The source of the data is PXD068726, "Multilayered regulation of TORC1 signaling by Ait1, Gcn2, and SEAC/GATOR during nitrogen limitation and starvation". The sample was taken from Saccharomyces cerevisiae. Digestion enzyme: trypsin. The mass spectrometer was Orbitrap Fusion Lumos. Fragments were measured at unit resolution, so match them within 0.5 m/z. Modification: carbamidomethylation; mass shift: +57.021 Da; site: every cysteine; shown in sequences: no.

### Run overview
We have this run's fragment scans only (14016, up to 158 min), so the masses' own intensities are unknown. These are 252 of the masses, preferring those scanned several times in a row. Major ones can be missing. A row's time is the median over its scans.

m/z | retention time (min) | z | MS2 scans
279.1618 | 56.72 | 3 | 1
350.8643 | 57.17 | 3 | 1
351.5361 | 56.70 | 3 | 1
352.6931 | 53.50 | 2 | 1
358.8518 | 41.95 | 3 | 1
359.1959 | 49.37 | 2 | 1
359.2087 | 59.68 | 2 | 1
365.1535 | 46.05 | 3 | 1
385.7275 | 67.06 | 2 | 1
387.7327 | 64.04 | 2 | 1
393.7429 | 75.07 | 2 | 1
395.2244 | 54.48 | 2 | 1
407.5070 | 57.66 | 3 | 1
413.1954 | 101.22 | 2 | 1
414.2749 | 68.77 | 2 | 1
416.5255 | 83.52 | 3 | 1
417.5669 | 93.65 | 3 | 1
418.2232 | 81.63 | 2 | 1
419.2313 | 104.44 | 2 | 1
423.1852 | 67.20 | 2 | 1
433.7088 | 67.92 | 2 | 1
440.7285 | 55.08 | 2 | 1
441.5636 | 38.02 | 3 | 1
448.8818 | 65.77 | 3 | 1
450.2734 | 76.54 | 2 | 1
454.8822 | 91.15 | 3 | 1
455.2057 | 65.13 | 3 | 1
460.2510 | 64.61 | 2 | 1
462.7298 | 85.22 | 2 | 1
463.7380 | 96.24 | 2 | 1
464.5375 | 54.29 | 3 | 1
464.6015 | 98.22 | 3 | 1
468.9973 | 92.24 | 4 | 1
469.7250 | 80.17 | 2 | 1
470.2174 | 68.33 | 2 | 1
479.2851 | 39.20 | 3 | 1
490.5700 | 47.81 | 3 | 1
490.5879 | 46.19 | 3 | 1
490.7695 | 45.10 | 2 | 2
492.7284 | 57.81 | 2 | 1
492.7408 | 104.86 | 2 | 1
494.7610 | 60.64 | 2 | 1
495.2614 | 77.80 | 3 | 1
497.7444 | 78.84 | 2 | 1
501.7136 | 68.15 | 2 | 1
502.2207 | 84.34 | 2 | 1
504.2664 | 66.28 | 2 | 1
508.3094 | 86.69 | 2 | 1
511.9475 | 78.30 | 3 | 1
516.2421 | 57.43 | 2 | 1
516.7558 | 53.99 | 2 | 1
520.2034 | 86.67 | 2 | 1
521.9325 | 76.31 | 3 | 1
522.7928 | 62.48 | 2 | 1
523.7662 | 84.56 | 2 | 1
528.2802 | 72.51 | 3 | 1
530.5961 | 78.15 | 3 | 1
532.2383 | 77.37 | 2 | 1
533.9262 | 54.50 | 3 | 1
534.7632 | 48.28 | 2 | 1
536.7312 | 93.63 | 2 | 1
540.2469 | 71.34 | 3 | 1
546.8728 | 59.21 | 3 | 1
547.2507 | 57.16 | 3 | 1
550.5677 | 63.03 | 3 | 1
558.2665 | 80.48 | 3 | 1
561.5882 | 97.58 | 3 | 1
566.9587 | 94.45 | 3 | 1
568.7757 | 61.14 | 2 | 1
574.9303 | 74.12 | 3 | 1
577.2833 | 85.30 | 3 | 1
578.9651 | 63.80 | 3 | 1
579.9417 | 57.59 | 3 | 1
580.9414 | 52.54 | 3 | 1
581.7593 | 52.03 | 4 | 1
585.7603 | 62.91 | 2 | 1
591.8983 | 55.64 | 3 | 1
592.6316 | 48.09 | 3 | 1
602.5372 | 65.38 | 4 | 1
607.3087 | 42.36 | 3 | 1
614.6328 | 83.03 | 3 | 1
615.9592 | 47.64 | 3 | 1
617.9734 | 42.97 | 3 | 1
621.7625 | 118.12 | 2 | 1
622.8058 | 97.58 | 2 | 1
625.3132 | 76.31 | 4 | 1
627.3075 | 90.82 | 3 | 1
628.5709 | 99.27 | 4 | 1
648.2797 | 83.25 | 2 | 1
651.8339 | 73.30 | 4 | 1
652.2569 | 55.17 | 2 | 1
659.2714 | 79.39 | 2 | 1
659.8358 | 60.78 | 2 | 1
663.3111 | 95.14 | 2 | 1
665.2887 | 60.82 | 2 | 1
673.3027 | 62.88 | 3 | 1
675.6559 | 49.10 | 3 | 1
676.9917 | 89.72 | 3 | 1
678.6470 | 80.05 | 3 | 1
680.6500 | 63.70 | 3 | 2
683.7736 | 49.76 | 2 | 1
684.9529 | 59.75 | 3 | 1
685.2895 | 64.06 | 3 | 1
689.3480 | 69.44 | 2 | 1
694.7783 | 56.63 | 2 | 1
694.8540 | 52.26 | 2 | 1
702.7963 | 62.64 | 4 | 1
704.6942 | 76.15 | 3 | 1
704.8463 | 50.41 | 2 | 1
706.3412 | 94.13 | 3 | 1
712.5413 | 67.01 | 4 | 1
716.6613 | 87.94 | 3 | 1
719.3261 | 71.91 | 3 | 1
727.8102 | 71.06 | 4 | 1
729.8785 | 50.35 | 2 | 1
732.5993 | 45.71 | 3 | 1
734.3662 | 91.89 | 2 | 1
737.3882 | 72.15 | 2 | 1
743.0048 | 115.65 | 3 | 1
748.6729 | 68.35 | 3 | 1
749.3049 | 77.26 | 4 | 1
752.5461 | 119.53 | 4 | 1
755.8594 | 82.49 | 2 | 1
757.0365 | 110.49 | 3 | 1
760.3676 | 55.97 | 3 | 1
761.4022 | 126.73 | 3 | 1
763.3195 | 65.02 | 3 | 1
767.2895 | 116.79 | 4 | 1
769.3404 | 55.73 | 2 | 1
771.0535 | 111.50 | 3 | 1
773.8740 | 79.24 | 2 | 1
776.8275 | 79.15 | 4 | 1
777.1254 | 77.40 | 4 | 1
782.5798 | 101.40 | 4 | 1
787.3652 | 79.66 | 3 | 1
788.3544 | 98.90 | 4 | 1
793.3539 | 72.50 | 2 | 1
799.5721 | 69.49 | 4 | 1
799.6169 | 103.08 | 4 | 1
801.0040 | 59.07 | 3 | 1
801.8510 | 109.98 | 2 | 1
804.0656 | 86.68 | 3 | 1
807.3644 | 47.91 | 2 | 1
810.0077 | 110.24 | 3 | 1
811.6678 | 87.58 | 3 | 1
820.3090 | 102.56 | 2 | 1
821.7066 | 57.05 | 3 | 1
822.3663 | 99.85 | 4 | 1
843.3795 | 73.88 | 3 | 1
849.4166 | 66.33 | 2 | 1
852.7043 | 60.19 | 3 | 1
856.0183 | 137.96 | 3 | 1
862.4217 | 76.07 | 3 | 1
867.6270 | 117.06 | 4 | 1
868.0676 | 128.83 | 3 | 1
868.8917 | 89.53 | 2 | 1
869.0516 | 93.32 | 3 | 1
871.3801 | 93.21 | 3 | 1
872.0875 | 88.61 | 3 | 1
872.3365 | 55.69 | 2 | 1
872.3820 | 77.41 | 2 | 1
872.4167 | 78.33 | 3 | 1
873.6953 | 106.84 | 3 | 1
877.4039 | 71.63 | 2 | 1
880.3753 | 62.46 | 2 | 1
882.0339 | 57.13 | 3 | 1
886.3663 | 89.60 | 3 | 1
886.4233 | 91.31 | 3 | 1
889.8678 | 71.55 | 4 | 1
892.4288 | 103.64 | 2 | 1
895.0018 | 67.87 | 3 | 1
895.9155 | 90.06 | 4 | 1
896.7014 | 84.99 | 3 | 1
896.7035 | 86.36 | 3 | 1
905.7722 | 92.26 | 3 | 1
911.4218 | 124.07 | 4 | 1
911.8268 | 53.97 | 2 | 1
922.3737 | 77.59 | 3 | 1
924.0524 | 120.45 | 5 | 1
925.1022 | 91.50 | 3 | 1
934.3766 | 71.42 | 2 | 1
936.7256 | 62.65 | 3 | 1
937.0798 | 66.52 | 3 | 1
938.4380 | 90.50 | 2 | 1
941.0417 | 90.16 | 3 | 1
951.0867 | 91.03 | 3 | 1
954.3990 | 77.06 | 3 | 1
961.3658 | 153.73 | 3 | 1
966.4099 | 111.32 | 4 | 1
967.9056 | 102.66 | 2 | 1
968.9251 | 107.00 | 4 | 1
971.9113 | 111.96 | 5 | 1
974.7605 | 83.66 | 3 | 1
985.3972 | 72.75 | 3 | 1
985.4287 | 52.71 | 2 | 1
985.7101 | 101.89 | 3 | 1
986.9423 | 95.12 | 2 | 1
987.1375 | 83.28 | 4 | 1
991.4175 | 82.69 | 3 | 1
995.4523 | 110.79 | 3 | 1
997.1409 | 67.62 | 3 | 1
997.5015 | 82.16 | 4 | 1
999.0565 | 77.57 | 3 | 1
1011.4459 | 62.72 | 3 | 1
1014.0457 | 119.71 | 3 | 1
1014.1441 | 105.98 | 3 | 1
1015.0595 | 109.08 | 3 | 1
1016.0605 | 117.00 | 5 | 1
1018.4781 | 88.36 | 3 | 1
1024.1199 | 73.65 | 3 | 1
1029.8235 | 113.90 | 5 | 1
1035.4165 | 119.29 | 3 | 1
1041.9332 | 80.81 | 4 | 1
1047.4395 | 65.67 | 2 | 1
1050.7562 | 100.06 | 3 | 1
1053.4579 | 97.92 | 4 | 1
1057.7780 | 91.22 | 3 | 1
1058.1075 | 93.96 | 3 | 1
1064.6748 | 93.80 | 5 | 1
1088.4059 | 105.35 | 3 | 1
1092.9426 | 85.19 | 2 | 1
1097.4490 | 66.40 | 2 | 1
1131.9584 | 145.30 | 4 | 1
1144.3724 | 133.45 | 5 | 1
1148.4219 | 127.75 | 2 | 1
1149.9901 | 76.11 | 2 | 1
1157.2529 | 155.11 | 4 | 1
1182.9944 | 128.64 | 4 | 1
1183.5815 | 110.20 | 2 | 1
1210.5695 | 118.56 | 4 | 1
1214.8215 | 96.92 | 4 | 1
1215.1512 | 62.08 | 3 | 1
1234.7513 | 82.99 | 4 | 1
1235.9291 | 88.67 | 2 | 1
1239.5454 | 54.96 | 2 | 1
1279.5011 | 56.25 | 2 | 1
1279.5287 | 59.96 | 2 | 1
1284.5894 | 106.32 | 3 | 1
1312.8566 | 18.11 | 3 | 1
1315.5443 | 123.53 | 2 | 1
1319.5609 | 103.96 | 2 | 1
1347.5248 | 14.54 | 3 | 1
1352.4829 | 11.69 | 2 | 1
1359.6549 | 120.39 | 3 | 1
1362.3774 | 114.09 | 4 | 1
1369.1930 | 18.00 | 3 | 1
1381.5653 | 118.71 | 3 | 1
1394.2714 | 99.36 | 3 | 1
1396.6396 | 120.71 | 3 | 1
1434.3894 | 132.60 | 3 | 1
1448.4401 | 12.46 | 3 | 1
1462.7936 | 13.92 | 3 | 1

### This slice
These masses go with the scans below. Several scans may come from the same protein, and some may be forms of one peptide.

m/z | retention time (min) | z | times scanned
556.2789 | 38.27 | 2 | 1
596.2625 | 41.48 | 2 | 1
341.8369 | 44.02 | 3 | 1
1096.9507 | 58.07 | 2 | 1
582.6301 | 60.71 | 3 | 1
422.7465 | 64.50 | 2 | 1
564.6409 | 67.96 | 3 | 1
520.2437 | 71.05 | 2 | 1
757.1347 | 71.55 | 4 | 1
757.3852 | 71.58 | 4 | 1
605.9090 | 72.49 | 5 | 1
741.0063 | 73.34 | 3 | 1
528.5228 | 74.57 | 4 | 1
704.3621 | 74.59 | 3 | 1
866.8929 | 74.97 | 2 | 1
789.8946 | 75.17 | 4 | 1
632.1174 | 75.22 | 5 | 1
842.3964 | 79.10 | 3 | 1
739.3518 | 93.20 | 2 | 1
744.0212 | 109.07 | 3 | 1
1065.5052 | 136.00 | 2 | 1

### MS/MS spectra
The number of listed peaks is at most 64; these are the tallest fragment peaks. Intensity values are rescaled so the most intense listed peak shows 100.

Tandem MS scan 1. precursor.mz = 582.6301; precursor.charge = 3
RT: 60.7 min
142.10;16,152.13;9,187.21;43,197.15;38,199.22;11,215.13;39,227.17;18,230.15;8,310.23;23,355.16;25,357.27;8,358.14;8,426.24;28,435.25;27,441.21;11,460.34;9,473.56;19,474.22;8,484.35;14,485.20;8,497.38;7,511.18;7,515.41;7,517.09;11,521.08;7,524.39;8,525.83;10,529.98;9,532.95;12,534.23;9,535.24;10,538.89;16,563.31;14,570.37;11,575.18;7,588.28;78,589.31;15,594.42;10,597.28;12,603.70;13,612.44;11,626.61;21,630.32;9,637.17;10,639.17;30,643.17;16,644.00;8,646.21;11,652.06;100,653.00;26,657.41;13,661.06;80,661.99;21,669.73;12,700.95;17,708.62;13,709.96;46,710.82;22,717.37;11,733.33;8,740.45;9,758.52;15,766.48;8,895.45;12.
Annotation: 187.21 (a(2)); 197.15 (b(2)-H2O); 215.13 (b(2)); 310.23 (b(3)-H2O); 497.38 (y(8)++); 532.95 (y(9)++); 570.37 (y(5)-H2O); 588.28 (y(5)); 589.31 (y(5) iso1); 612.44 (y(11)-H3PO4++); 657.41 (y(6)-H3PO4); 661.06 (y(12)-H3PO4++ or y(11)++); 709.96 (y(12)++); 766.48 (y(13)++); 895.45 (y(8)-H3PO4)
Candidates, best first: {"LTIPEQAHTS[+79.9663]PTSRK": "95%"}

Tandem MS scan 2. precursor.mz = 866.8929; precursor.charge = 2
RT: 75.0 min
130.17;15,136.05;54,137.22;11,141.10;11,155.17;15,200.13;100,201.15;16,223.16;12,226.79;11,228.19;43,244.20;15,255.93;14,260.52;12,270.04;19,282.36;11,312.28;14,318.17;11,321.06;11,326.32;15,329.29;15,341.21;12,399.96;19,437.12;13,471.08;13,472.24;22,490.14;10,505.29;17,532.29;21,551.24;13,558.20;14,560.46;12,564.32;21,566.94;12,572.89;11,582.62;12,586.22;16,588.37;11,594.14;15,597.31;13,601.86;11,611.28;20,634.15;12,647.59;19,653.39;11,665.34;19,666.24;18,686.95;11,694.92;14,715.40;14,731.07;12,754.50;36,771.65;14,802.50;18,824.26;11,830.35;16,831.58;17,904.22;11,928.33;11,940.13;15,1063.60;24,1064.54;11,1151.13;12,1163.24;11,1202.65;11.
Annotation: 130.17 (y(1)-NH3); 200.13 (a(2)); 228.19 (b(2)); 312.28 (b(3)-NH3); 329.29 (b(3)); 532.29 (y(10)++); 564.32 (y(5)); 566.94 (y(11)-H3PO4++); 665.34 (y(6)); 1063.60 (y(10)); 1064.54 (y(10) iso1)
Candidates, best first: {"NITSSS[+79.9663]PSTITNESSK": "65%", "NITSS[+79.9663]SPSTITNESSK": "10%", "NITS[+79.9663]SSPSTITNESSK": "10%"}

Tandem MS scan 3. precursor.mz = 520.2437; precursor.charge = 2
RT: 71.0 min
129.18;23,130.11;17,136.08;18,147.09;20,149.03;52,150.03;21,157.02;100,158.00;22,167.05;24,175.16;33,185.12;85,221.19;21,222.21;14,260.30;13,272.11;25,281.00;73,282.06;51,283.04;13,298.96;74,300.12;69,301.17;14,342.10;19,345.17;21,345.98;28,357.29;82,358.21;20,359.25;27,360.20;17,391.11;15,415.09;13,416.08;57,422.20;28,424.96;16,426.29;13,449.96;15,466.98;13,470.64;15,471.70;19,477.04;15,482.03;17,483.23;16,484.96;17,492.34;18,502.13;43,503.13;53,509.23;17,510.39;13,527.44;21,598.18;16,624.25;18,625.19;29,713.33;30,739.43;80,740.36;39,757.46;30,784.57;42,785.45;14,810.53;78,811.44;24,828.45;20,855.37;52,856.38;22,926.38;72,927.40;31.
Annotation: 129.18 (y(1)-H2O); 147.09 (y(1)); 157.02 (a(2)); 167.05 (b(2)-H2O); 185.12 (b(2)); 260.30 (y(2)); 272.11 (a(3)); 357.29 (y(3)); 358.21 (y(3) iso1); 415.09 (b(4)); 426.29 (y(4)-H3PO4); 625.19 (y(5)); 740.36 (y(6)); 757.46 (y(7)-H3PO4); 828.45 (y(8)-H3PO4); 855.37 (y(7)); 856.38 (y(7) iso1); 926.38 (y(8)); 927.40 (y(8) iso1)
Candidates, best first: {"IADDTS[+79.9663]PLK": "95%"}

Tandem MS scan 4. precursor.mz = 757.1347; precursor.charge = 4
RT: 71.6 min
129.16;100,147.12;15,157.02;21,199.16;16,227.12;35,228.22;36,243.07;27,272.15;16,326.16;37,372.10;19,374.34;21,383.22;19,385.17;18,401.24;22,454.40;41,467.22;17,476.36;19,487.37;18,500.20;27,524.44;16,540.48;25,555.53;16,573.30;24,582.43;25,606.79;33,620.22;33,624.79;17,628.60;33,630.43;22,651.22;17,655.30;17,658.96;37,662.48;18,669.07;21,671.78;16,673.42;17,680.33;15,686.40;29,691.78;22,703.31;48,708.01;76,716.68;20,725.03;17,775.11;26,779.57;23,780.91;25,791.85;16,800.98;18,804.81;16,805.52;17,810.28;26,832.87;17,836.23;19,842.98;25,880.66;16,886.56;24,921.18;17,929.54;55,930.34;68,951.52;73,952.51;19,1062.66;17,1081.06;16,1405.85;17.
Annotation: 129.16 (y(1)-H2O); 147.12 (y(1)); 243.07 (y(2)-NH3); 272.15 (b(3)-H3PO4); 374.34 (y(3)); 401.24 (b(4)-H3PO4); 487.37 (y(4)); 500.20 (b(5)-H3PO4); 540.48 (y(9)++); 620.22 (y(16)+++); 703.31 (y(12)++); 725.03 (b(19)+++); 810.28 (y(21)+++); 929.54 (y(16)++); 951.52 (y(8)); 952.51 (y(8) iso1); 1062.66 (y(9)-NH3)
Candidates, best first: {"S[+79.9663]DSEVNQEAKPEVKPEVKPETHINLK": "65%", "SDS[+79.9663]EVNQEAKPEVKPEVKPETHINLK": "30%"}

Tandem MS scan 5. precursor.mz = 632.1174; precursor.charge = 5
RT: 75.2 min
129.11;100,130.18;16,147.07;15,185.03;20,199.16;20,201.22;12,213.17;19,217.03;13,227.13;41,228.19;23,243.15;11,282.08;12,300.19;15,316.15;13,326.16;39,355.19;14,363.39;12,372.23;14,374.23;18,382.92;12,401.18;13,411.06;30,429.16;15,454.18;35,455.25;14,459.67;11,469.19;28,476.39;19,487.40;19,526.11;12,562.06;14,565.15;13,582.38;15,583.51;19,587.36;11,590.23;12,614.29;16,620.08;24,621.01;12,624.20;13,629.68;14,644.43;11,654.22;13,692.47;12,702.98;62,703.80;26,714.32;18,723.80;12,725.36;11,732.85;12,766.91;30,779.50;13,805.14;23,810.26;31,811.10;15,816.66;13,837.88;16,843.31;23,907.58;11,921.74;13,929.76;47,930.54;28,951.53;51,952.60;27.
Annotation: 129.11 (y(1)-H2O); 147.07 (y(1)); 243.15 (y(2)-NH3); 363.39 (y(6)++); 374.23 (y(3)); 476.39 (y(8)++); 487.40 (y(4)); 702.98 (y(12)++); 714.32 (b(13)-H3PO4++); 725.36 (y(6)); 766.91 (y(13)++); 810.26 (y(21)+++); 816.66 (y(14)++); 843.31 (b(7)); 929.76 (y(16)++); 951.53 (y(8)); 952.60 (y(8) iso1)
Candidates, best first: {"MS[+79.9663]DSEVNQEAKPEVKPEVKPETHINLK": "90%", "MSDS[+79.9663]EVNQEAKPEVKPEVKPETHINLK": "5%"}

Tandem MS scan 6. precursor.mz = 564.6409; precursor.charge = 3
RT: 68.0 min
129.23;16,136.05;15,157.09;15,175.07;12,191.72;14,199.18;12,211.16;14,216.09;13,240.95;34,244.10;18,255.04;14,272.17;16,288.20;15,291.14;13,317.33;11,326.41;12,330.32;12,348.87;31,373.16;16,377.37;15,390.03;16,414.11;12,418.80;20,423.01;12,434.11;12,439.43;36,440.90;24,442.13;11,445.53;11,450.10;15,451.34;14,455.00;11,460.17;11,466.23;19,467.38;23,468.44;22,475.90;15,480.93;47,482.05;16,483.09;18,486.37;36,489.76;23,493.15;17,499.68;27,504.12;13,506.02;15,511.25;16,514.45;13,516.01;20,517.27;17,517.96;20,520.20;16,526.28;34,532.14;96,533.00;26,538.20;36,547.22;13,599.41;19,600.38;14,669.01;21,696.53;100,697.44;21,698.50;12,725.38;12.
Annotation: 129.23 (a(1)); 175.07 (y(1)); 272.17 (y(2)); 373.16 (y(3)); 439.43 (y(7)++); 486.37 (y(4)); 489.76 (y(8)++ or b(8)-H2O++); 532.14 (p-H3PO4+++); 547.22 (y(9)++ or b(9)++); 599.41 (y(5)); 696.53 (y(6)); 697.44 (y(6) iso1)
Candidates, best first: {"RRSVTNTT[+79.9663]PLLTPR": "80%", "RRSVTNT[+79.9663]TPLLTPR": "10%", "RRS[+79.9663]VTNTTPLLTPR": "5%"}

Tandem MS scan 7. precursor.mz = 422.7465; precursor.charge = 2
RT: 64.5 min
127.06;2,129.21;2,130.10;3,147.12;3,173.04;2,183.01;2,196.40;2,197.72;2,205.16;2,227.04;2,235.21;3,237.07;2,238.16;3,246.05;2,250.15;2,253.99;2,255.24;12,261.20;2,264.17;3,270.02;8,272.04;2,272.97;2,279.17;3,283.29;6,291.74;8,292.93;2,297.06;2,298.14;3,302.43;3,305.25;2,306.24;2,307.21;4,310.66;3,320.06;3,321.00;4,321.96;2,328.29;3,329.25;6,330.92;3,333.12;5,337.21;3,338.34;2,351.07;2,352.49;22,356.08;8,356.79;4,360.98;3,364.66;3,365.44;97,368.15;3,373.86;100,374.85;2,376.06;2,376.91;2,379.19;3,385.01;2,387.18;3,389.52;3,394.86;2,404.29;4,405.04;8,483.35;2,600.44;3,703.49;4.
Annotation: no assignments
Candidates, best first: unassigned

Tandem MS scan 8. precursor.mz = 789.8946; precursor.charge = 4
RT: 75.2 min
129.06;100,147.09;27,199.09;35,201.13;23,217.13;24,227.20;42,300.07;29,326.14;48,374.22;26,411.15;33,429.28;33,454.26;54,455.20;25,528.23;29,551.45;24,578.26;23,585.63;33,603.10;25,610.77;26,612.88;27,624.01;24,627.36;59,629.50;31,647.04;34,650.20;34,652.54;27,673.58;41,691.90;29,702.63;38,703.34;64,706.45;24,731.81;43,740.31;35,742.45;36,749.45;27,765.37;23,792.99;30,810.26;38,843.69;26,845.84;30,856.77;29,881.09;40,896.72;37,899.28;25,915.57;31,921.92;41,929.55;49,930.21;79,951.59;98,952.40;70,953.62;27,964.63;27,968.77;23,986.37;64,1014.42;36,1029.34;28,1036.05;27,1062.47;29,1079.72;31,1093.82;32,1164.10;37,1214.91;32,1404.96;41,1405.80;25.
The same neutral mass as scan 5, at another charge and at about the same time. The peaks in common include that scan's y(1), y(3), y(8), y(16)++ and y(21)+++.
Annotation: 129.06 (y(1)-H2O); 147.09 (y(1)); 201.13 (b(2)-H3PO4); 374.22 (y(3)); 650.20 (b(11)++ or b(12)-H3PO4++); 765.37 (p-H3PO4++++); 810.26 (y(21)+++); 881.09 (y(15)++); 929.55 (y(16)++); 951.59 (y(8)); 952.40 (y(8) iso1); 1029.34 (y(18)++); 1062.47 (y(9)-NH3); 1079.72 (y(9)); 1093.82 (y(19)++); 1214.91 (y(21)++); 1404.96 (y(12)); 1405.80 (y(12) iso1)
Candidates, best first: {"MS[+79.9663]DSEVNQEAKPEVKPEVKPETHINLK": "75%", "MSDS[+79.9663]EVNQEAKPEVKPEVKPETHINLK": "25%"}

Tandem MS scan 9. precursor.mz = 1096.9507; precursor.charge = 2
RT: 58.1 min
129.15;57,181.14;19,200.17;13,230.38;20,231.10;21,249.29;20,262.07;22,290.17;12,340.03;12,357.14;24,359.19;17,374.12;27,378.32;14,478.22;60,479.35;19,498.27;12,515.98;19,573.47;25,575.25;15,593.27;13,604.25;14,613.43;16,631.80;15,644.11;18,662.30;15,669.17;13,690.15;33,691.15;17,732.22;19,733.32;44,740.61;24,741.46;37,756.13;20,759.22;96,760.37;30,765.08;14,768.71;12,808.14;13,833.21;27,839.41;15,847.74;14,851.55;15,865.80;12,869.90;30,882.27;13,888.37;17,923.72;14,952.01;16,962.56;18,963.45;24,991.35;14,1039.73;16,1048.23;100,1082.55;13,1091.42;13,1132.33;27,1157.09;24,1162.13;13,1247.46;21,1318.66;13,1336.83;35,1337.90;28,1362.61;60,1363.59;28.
Annotation: 129.15 (y(1)-H2O); 200.17 (a(2)); 262.07 (y(2)); 340.03 (b(3)-NH3); 357.14 (b(3)); 374.12 (y(3)-NH3); 478.22 (y(4)); 479.35 (y(4) iso1); 575.25 (y(5)-H2O); 593.27 (y(5)); 662.30 (y(6)-H3PO4); 733.32 (b(6)); 759.22 (y(7)-H3PO4); 869.90 (y(15)-H3PO4++); 888.37 (y(8)-H3PO4); 963.45 (b(8)); 1048.23 (p-H3PO4++); 1132.33 (y(10)-H3PO4); 1247.46 (y(11)-H3PO4); 1318.66 (b(11)-H2O); 1336.83 (b(11)); 1337.90 (b(11) iso1); 1362.61 (y(12)-H3PO4); 1363.59 (y(12)-H3PO4 iso1)
Candidates, best first: {"KVEFTKDDDEEPS[+79.9663]DSEDK": "99%"}

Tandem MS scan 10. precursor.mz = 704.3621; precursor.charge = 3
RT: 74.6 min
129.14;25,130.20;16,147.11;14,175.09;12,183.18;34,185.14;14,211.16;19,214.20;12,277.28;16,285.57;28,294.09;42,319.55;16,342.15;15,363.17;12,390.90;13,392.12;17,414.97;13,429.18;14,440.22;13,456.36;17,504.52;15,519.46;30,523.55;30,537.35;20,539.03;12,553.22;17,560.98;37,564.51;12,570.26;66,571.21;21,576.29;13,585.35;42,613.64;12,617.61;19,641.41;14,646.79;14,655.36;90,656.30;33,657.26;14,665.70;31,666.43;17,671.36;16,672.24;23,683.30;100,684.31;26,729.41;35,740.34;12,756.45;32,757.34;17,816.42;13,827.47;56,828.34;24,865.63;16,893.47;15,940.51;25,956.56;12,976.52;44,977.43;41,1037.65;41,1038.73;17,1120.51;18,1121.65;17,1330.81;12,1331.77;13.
Annotation: 129.14 (a(1)); 175.09 (y(1)); 214.20 (b(2)); 285.57 (b(5)++); 342.15 (b(3) or b(6)++); 390.90 (b(7)++); 440.22 (y(3)); 456.36 (b(4)); 519.46 (y(9)++); 537.35 (b(10)-H3PO4++); 560.98 (y(10)-H3PO4++); 570.26 (b(5)); 571.21 (b(5) iso1); 617.61 (y(11)-H3PO4++); 655.36 (y(5)); 656.30 (y(5) iso1); 666.43 (y(11)++ or b(6)-NH3); 683.30 (b(6)); 684.31 (b(6) iso1); 756.45 (y(6)); 757.34 (y(6) iso1); 827.47 (y(7)); 828.34 (y(7) iso1); 893.47 (b(8)); 940.51 (y(8)); 976.52 (b(9)-H3PO4); 1037.65 (y(9)); 1038.73 (y(9) iso1); 1331.77 (y(11))
Candidates, best first: {"RGQNNIPLT[+79.9663]PLATNTHQR": "99%"}

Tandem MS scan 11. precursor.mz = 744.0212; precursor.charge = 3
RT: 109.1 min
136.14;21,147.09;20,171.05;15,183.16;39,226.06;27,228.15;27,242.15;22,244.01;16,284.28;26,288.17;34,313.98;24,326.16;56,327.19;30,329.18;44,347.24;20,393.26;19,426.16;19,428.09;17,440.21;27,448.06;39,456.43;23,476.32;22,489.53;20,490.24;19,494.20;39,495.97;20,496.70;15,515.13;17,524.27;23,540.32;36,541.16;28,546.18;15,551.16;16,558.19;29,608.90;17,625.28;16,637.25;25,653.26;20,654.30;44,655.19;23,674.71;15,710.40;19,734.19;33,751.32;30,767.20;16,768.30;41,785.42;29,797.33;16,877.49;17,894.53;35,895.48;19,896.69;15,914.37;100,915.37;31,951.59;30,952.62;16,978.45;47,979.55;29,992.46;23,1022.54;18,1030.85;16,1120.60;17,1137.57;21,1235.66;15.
Annotation: 147.09 (y(1)); 226.06 (b(2)-NH3); 284.28 (y(2)); 426.16 (b(4)-H2O); 448.06 (y(8)-H3PO4++ or y(7)++); 476.32 (y(4)-H2O or y(9)-H3PO4++); 494.20 (y(4)); 496.70 (y(8)++); 540.32 (b(5)-H2O); 558.19 (b(5)); 653.26 (b(6)-H2O); 654.30 (b(6)-NH3); 655.19 (b(6)-NH3 iso1); 674.71 (y(12)++ or y(13)-H3PO4++); 710.40 (y(6)-H3PO4); 768.30 (b(7)-NH3); 785.42 (b(7) or b(15)++); 797.33 (y(7)-H3PO4); 877.49 (y(7)-H2O); 978.45 (b(9)-NH3); 979.55 (b(9)-NH3 iso1); 992.46 (y(8)); 1022.54 (y(10)-H3PO4); 1120.60 (y(10)); 1137.57 (y(11)-H3PO4); 1235.66 (y(11))
Candidates, best first: {"QNSNNINPLDAGPSFS[+79.9663]PLHK": "95%"}

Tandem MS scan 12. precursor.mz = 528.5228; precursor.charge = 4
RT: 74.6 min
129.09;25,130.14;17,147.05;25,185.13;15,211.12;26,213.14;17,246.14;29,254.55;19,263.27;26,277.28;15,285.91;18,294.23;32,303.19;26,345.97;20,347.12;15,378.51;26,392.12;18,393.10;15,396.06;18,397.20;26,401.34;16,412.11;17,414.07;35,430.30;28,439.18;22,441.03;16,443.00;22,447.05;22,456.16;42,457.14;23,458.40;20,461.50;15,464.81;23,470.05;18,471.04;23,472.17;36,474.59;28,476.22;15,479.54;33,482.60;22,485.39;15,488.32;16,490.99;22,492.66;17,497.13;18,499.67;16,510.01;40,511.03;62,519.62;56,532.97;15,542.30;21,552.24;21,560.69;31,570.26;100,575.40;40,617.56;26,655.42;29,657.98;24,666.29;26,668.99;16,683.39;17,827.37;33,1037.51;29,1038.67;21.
The same neutral mass as scan 10, at another charge and at about the same time. The peaks in common include scan 10's b(4), b(5), b(5)++, b(6), y(7), y(9) and y(9)++.
Annotation: 129.09 (a(1)); 285.91 (b(5)++); 303.19 (y(2)); 439.18 (b(4)-NH3); 456.16 (b(4)); 519.62 (y(9)++); 542.30 (a(5)); 552.24 (b(5)-H2O); 560.69 (y(10)-H3PO4++); 570.26 (b(5)); 617.56 (y(11)-H3PO4++); 655.42 (y(5) or a(6)); 666.29 (y(11)++ or b(6)-NH3); 683.39 (b(6)); 827.37 (y(7)); 1037.51 (y(9)); 1038.67 (y(9) iso1)
Candidates, best first: {"RGQNNIPLT[+79.9663]PLATNTHQR": "99%"}

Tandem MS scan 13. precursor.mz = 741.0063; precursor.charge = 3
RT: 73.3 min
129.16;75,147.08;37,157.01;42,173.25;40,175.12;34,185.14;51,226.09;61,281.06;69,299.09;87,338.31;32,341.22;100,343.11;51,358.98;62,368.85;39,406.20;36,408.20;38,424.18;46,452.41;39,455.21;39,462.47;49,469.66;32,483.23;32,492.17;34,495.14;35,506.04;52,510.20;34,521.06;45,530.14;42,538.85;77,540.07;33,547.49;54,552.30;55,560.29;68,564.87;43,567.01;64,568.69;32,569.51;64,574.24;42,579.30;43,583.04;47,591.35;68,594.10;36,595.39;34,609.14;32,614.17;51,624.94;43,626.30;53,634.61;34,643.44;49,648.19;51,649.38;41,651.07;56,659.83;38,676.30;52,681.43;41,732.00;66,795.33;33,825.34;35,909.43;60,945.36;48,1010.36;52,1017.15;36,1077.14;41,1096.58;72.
Annotation: 175.12 (y(1)); 338.31 (y(2)); 452.41 (y(3)); 492.17 (b(9)++); 567.01 (y(4)); 681.43 (y(5)); 795.33 (y(6)); 909.43 (y(7)); 1010.36 (y(8))
Candidates, best first: {"QESNPSILNNNTNNNDNYR": "99%"}

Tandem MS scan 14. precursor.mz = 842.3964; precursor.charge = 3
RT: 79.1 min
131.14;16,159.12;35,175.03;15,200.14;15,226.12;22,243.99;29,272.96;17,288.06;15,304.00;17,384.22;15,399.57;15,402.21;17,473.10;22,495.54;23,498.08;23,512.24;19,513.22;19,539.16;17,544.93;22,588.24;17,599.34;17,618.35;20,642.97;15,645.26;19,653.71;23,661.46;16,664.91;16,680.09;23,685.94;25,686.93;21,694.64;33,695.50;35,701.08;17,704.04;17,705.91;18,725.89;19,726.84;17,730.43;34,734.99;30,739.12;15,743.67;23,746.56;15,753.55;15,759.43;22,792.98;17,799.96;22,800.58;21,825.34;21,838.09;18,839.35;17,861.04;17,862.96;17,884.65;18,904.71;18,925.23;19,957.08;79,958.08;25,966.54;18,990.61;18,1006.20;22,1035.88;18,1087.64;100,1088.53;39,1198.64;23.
Annotation: 131.14 (a(2)); 159.12 (b(2)); 175.03 (y(1)); 288.06 (b(3)); 304.00 (y(2)); 384.22 (b(4)-H2O); 402.21 (b(4)); 588.24 (y(5)); 701.08 (y(13)++); 759.43 (b(15)-H2O++); 799.96 (y(15)++); 862.96 (y(17)-H3PO4++); 957.08 (y(19)-H3PO4++); 990.61 (y(9)); 1006.20 (y(19)++); 1087.64 (y(10)); 1088.53 (y(10) iso1); 1198.64 (y(11)-NH3)
Candidates, best first: {"SAENISTGS[+79.9663]PTGKQPSSEVNLGER": "90%"}

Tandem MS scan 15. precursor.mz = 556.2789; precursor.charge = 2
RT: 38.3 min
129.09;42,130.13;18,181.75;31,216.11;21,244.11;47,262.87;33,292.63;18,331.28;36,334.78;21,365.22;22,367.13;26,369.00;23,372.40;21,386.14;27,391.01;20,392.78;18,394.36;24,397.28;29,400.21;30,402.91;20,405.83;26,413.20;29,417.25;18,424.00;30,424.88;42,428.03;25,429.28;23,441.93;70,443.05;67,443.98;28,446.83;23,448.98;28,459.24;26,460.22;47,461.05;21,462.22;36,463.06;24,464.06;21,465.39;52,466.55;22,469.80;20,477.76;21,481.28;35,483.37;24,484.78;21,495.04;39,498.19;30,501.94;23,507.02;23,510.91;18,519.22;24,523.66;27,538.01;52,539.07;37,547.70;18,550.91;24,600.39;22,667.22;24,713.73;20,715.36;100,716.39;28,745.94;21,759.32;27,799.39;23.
Annotation: 129.09 (y(1)-H2O); 216.11 (b(2)); 331.28 (y(3)); 397.28 (b(3)); 448.98 (y(8)++); 519.22 (y(5)); 715.36 (y(7)); 716.39 (y(7) iso1)
Candidates, best first: {"KST[+79.9663]PVSTPSK": "65%", "KS[+79.9663]TPVSTPSK": "30%"}

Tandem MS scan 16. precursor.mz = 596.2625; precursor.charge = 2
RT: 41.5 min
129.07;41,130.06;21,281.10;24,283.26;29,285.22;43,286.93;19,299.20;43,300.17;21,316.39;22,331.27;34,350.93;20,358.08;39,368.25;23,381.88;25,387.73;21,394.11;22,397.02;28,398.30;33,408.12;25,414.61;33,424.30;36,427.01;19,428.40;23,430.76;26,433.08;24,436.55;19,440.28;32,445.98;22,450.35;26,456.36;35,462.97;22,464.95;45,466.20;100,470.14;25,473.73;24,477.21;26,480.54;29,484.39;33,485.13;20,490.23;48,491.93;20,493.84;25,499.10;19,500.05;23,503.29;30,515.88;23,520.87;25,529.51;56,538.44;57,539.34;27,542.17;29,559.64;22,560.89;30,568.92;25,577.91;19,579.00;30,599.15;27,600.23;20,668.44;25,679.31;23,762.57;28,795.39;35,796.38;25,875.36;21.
Annotation: 129.07 (y(1)-H2O); 299.20 (b(3)-H3PO4); 331.27 (y(3)); 397.02 (b(3)); 398.30 (y(7)++); 477.21 (b(4)-NH3); 599.15 (y(5)); 795.39 (y(7))
Candidates, best first: {"KS[+79.9663]TPVST[+79.9663]PSK": "30%", "KS[+79.9663]TPVSTPS[+79.9663]K": "30%", "KS[+79.9663]TPVS[+79.9663]TPSK": "10%", "KST[+79.9663]PVST[+79.9663]PSK": "5%"}

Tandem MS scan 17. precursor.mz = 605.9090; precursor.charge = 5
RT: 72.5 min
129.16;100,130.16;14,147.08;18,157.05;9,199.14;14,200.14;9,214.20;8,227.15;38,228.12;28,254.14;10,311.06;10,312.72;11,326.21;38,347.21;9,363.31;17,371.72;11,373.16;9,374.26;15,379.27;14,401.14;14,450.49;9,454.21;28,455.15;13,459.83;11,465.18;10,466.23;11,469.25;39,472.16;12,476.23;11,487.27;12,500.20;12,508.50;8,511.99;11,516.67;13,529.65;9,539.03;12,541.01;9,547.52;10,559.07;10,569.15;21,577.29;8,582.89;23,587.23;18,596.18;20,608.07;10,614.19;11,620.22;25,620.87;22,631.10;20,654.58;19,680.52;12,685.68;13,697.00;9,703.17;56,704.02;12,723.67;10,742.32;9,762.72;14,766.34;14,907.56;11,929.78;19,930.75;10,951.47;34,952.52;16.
Relative to scan 5, the neutral mass is about 131.04 Da lighter. Shared peaks include scan 5's y(1), y(3), y(4), y(8), y(12)++ and y(16)++.
Annotation: 129.16 (y(1)-H2O); 147.08 (y(1)); 374.26 (y(3)); 401.14 (b(4)-H3PO4); 469.25 (y(4)-H2O); 487.27 (y(4)); 500.20 (b(5)-H3PO4); 654.58 (y(11)++); 703.17 (y(12)++); 742.32 (b(7)-H3PO4); 929.78 (y(16)++); 951.47 (y(8)); 952.52 (y(8) iso1)
Candidates, best first: {"S[+79.9663]DSEVNQEAKPEVKPEVKPETHINLK": "75%", "SDS[+79.9663]EVNQEAKPEVKPEVKPETHINLK": "25%"}

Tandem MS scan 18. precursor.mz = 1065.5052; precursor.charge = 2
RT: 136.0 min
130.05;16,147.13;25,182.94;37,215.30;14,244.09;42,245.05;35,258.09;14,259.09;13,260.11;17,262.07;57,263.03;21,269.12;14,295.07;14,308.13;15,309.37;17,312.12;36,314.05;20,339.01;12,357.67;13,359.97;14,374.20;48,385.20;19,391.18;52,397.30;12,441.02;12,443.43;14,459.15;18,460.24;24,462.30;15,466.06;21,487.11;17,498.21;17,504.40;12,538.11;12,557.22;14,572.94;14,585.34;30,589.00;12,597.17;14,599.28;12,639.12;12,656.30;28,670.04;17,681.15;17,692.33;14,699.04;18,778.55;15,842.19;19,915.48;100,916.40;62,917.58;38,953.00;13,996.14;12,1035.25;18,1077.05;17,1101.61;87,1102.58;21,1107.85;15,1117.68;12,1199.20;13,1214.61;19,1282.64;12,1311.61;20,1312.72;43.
Annotation: 147.13 (y(1)); 244.09 (b(2)-H2O); 260.11 (y(2)); 262.07 (b(2)); 374.20 (b(3)-NH3); 391.18 (b(3)); 460.24 (y(4)); 504.40 (b(4)); 915.48 (y(8)); 916.40 (y(8) iso1); 1101.61 (y(10)); 1102.58 (y(10) iso1); 1214.61 (y(11)); 1311.61 (b(11) or y(12))
Candidates, best first: {"FNELFS[+79.9663]PIGEPTQEEALK at M+1": "99%"}

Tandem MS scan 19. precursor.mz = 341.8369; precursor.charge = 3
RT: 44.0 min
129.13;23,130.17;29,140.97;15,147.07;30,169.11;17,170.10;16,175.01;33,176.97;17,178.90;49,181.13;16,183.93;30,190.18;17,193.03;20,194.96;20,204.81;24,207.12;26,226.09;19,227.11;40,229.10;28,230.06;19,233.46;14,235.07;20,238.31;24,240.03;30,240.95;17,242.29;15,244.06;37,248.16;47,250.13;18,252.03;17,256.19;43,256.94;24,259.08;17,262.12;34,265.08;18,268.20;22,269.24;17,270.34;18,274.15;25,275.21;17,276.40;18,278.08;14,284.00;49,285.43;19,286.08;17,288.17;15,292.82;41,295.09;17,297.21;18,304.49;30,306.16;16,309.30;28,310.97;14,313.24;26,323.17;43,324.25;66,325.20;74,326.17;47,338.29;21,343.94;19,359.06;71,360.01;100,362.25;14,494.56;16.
Annotation: no assignments
Candidates, best first: no peptide assigned

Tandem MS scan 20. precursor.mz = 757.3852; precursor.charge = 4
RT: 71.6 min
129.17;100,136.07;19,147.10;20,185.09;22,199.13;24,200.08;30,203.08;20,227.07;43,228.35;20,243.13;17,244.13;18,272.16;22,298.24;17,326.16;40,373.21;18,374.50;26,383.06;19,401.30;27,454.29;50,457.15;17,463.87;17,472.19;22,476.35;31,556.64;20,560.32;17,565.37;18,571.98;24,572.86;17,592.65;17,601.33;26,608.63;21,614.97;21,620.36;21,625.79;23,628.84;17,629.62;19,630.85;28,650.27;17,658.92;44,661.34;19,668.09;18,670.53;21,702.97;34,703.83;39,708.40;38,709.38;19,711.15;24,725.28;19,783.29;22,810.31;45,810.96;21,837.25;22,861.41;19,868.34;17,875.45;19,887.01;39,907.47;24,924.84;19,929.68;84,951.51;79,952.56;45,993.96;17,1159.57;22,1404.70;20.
Annotation: 129.17 (y(1)-H2O); 147.10 (y(1)); 185.09 (b(2)-H2O); 203.08 (b(2)); 243.13 (y(2)-NH3); 244.13 (y(4)++); 272.16 (b(3)-H3PO4); 476.35 (y(8)++); 620.36 (y(16)+++); 702.97 (y(12)++); 708.40 (y(6)-NH3); 709.38 (y(6)-NH3 iso1); 725.28 (y(6)); 810.31 (y(21)+++); 810.96 (b(15)-H3PO4++); 875.45 (b(16)-H3PO4++); 924.84 (b(16)++ or b(17)-H3PO4++); 929.68 (y(16)++); 951.51 (y(8)); 952.56 (y(8) iso1); 993.96 (y(17)++); 1404.70 (y(12))
Candidates, best first: {"SDS[+79.9663]EVNQEAKPEVKPEVKPETHINLK at M+1": "85%", "S[+79.9663]DSEVNQEAKPEVKPEVKPETHINLK at M+1": "10%"}

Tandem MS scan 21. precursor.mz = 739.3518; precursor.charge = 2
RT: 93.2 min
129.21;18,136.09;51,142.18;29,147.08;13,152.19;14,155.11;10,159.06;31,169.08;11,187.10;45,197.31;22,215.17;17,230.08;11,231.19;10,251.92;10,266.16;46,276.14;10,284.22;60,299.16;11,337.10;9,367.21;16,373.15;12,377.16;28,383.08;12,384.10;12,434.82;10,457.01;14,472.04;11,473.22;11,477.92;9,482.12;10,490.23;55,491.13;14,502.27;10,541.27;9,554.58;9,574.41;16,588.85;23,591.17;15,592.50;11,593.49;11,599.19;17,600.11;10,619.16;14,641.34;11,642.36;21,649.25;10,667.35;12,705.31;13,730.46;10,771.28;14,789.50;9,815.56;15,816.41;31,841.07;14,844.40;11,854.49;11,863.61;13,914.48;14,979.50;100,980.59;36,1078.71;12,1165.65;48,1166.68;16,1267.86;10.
Annotation: 136.09 (imm. Y); 147.08 (y(1)); 187.10 (a(2)); 215.17 (b(2)); 276.14 (y(2)); 284.22 (b(3)-H2O); 373.15 (a(4)); 377.16 (y(3)); 383.08 (b(4)-H2O); 473.22 (y(4)-NH3); 490.23 (y(4)); 491.13 (y(4) iso1); 588.85 (y(9)++); 619.16 (y(5)); 730.46 (p-H2O++); 816.41 (y(7)-H3PO4); 914.48 (y(7)); 979.50 (y(8)-H3PO4); 980.59 (y(8)-H3PO4 iso1); 1165.65 (y(10)-H3PO4); 1166.68 (y(10)-H3PO4 iso1)
Candidates, best first: {"LTSVYS[+79.9663]QELTEK": "99%"}

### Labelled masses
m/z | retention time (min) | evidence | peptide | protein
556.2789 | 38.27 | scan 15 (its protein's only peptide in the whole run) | KST[+79.9663]PVSTPSK (site uncertain) | CIC1 (rests on one peptide)
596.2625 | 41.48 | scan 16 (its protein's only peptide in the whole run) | KS[+79.9663]TPVST[+79.9663]PSK (only a guess) | CIC1, if the peptide is right (rests on one peptide)
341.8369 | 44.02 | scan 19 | not assigned | -
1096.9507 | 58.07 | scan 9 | KVEFTKDDDEEPS[+79.9663]DSEDK | PRB1
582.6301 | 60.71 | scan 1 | LTIPEQAHTS[+79.9663]PTSRK | KIN2
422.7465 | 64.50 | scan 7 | not assigned | -
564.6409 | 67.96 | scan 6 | RRSVTNTT[+79.9663]PLLTPR (site uncertain) | TSC11
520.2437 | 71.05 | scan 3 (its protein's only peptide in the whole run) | IADDTS[+79.9663]PLK | FMP27 (rests on one peptide)
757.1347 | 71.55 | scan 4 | S[+79.9663]DSEVNQEAKPEVKPEVKPETHINLK (site uncertain) | SMT3
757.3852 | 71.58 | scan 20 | SDS[+79.9663]EVNQEAKPEVKPEVKPETHINLK at M+1 (site uncertain) | SMT3
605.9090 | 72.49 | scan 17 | S[+79.9663]DSEVNQEAKPEVKPEVKPETHINLK (site uncertain) | SMT3
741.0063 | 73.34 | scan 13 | QESNPSILNNNTNNNDNYR | GIS1
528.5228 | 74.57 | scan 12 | RGQNNIPLT[+79.9663]PLATNTHQR | KIN2
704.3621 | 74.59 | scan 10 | RGQNNIPLT[+79.9663]PLATNTHQR | KIN2
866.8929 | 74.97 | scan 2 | NITSSS[+79.9663]PSTITNESSK (site uncertain) | TSC11
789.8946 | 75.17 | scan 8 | MS[+79.9663]DSEVNQEAKPEVKPEVKPETHINLK (site uncertain) | SMT3
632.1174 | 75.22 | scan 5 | MS[+79.9663]DSEVNQEAKPEVKPEVKPETHINLK (site uncertain) | SMT3
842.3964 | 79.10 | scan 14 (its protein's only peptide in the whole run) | SAENISTGS[+79.9663]PTGKQPSSEVNLGER | SLO1 (rests on one peptide)
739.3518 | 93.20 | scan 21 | LTSVYS[+79.9663]QELTEK | KIN2
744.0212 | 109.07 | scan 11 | QNSNNINPLDAGPSFS[+79.9663]PLHK | GIS1
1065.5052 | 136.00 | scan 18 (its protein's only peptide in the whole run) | FNELFS[+79.9663]PIGEPTQEEALK at M+1 | VPS9 (rests on one peptide)

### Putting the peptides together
- Scans 1, 10, 12 and 21: 3 peptides of Serine/threonine-protein kinase KIN2 (KIN2, P13186). These scans cover residues 600-614, 883-894 and 1023-1040 of its 1147 residues.
- Scans 2 and 6: 2 peptides of Target of rapamycin complex 2 subunit TSC11 (TSC11, P40061). These scans cover residues 17-30 and 45-60 of its 1430 residues.
- Scans 4, 5, 8, 17 and 20: 2 peptides of Ubiquitin-like protein SMT3 (SMT3, Q12306). These scans cover residues 1-27 of its 101 residues.
- Scans 11 and 13: 2 peptides of Transcriptional activator/repressor GIS1 (GIS1, Q03833). These scans cover residues 732-751 and 778-796 of its 894 residues.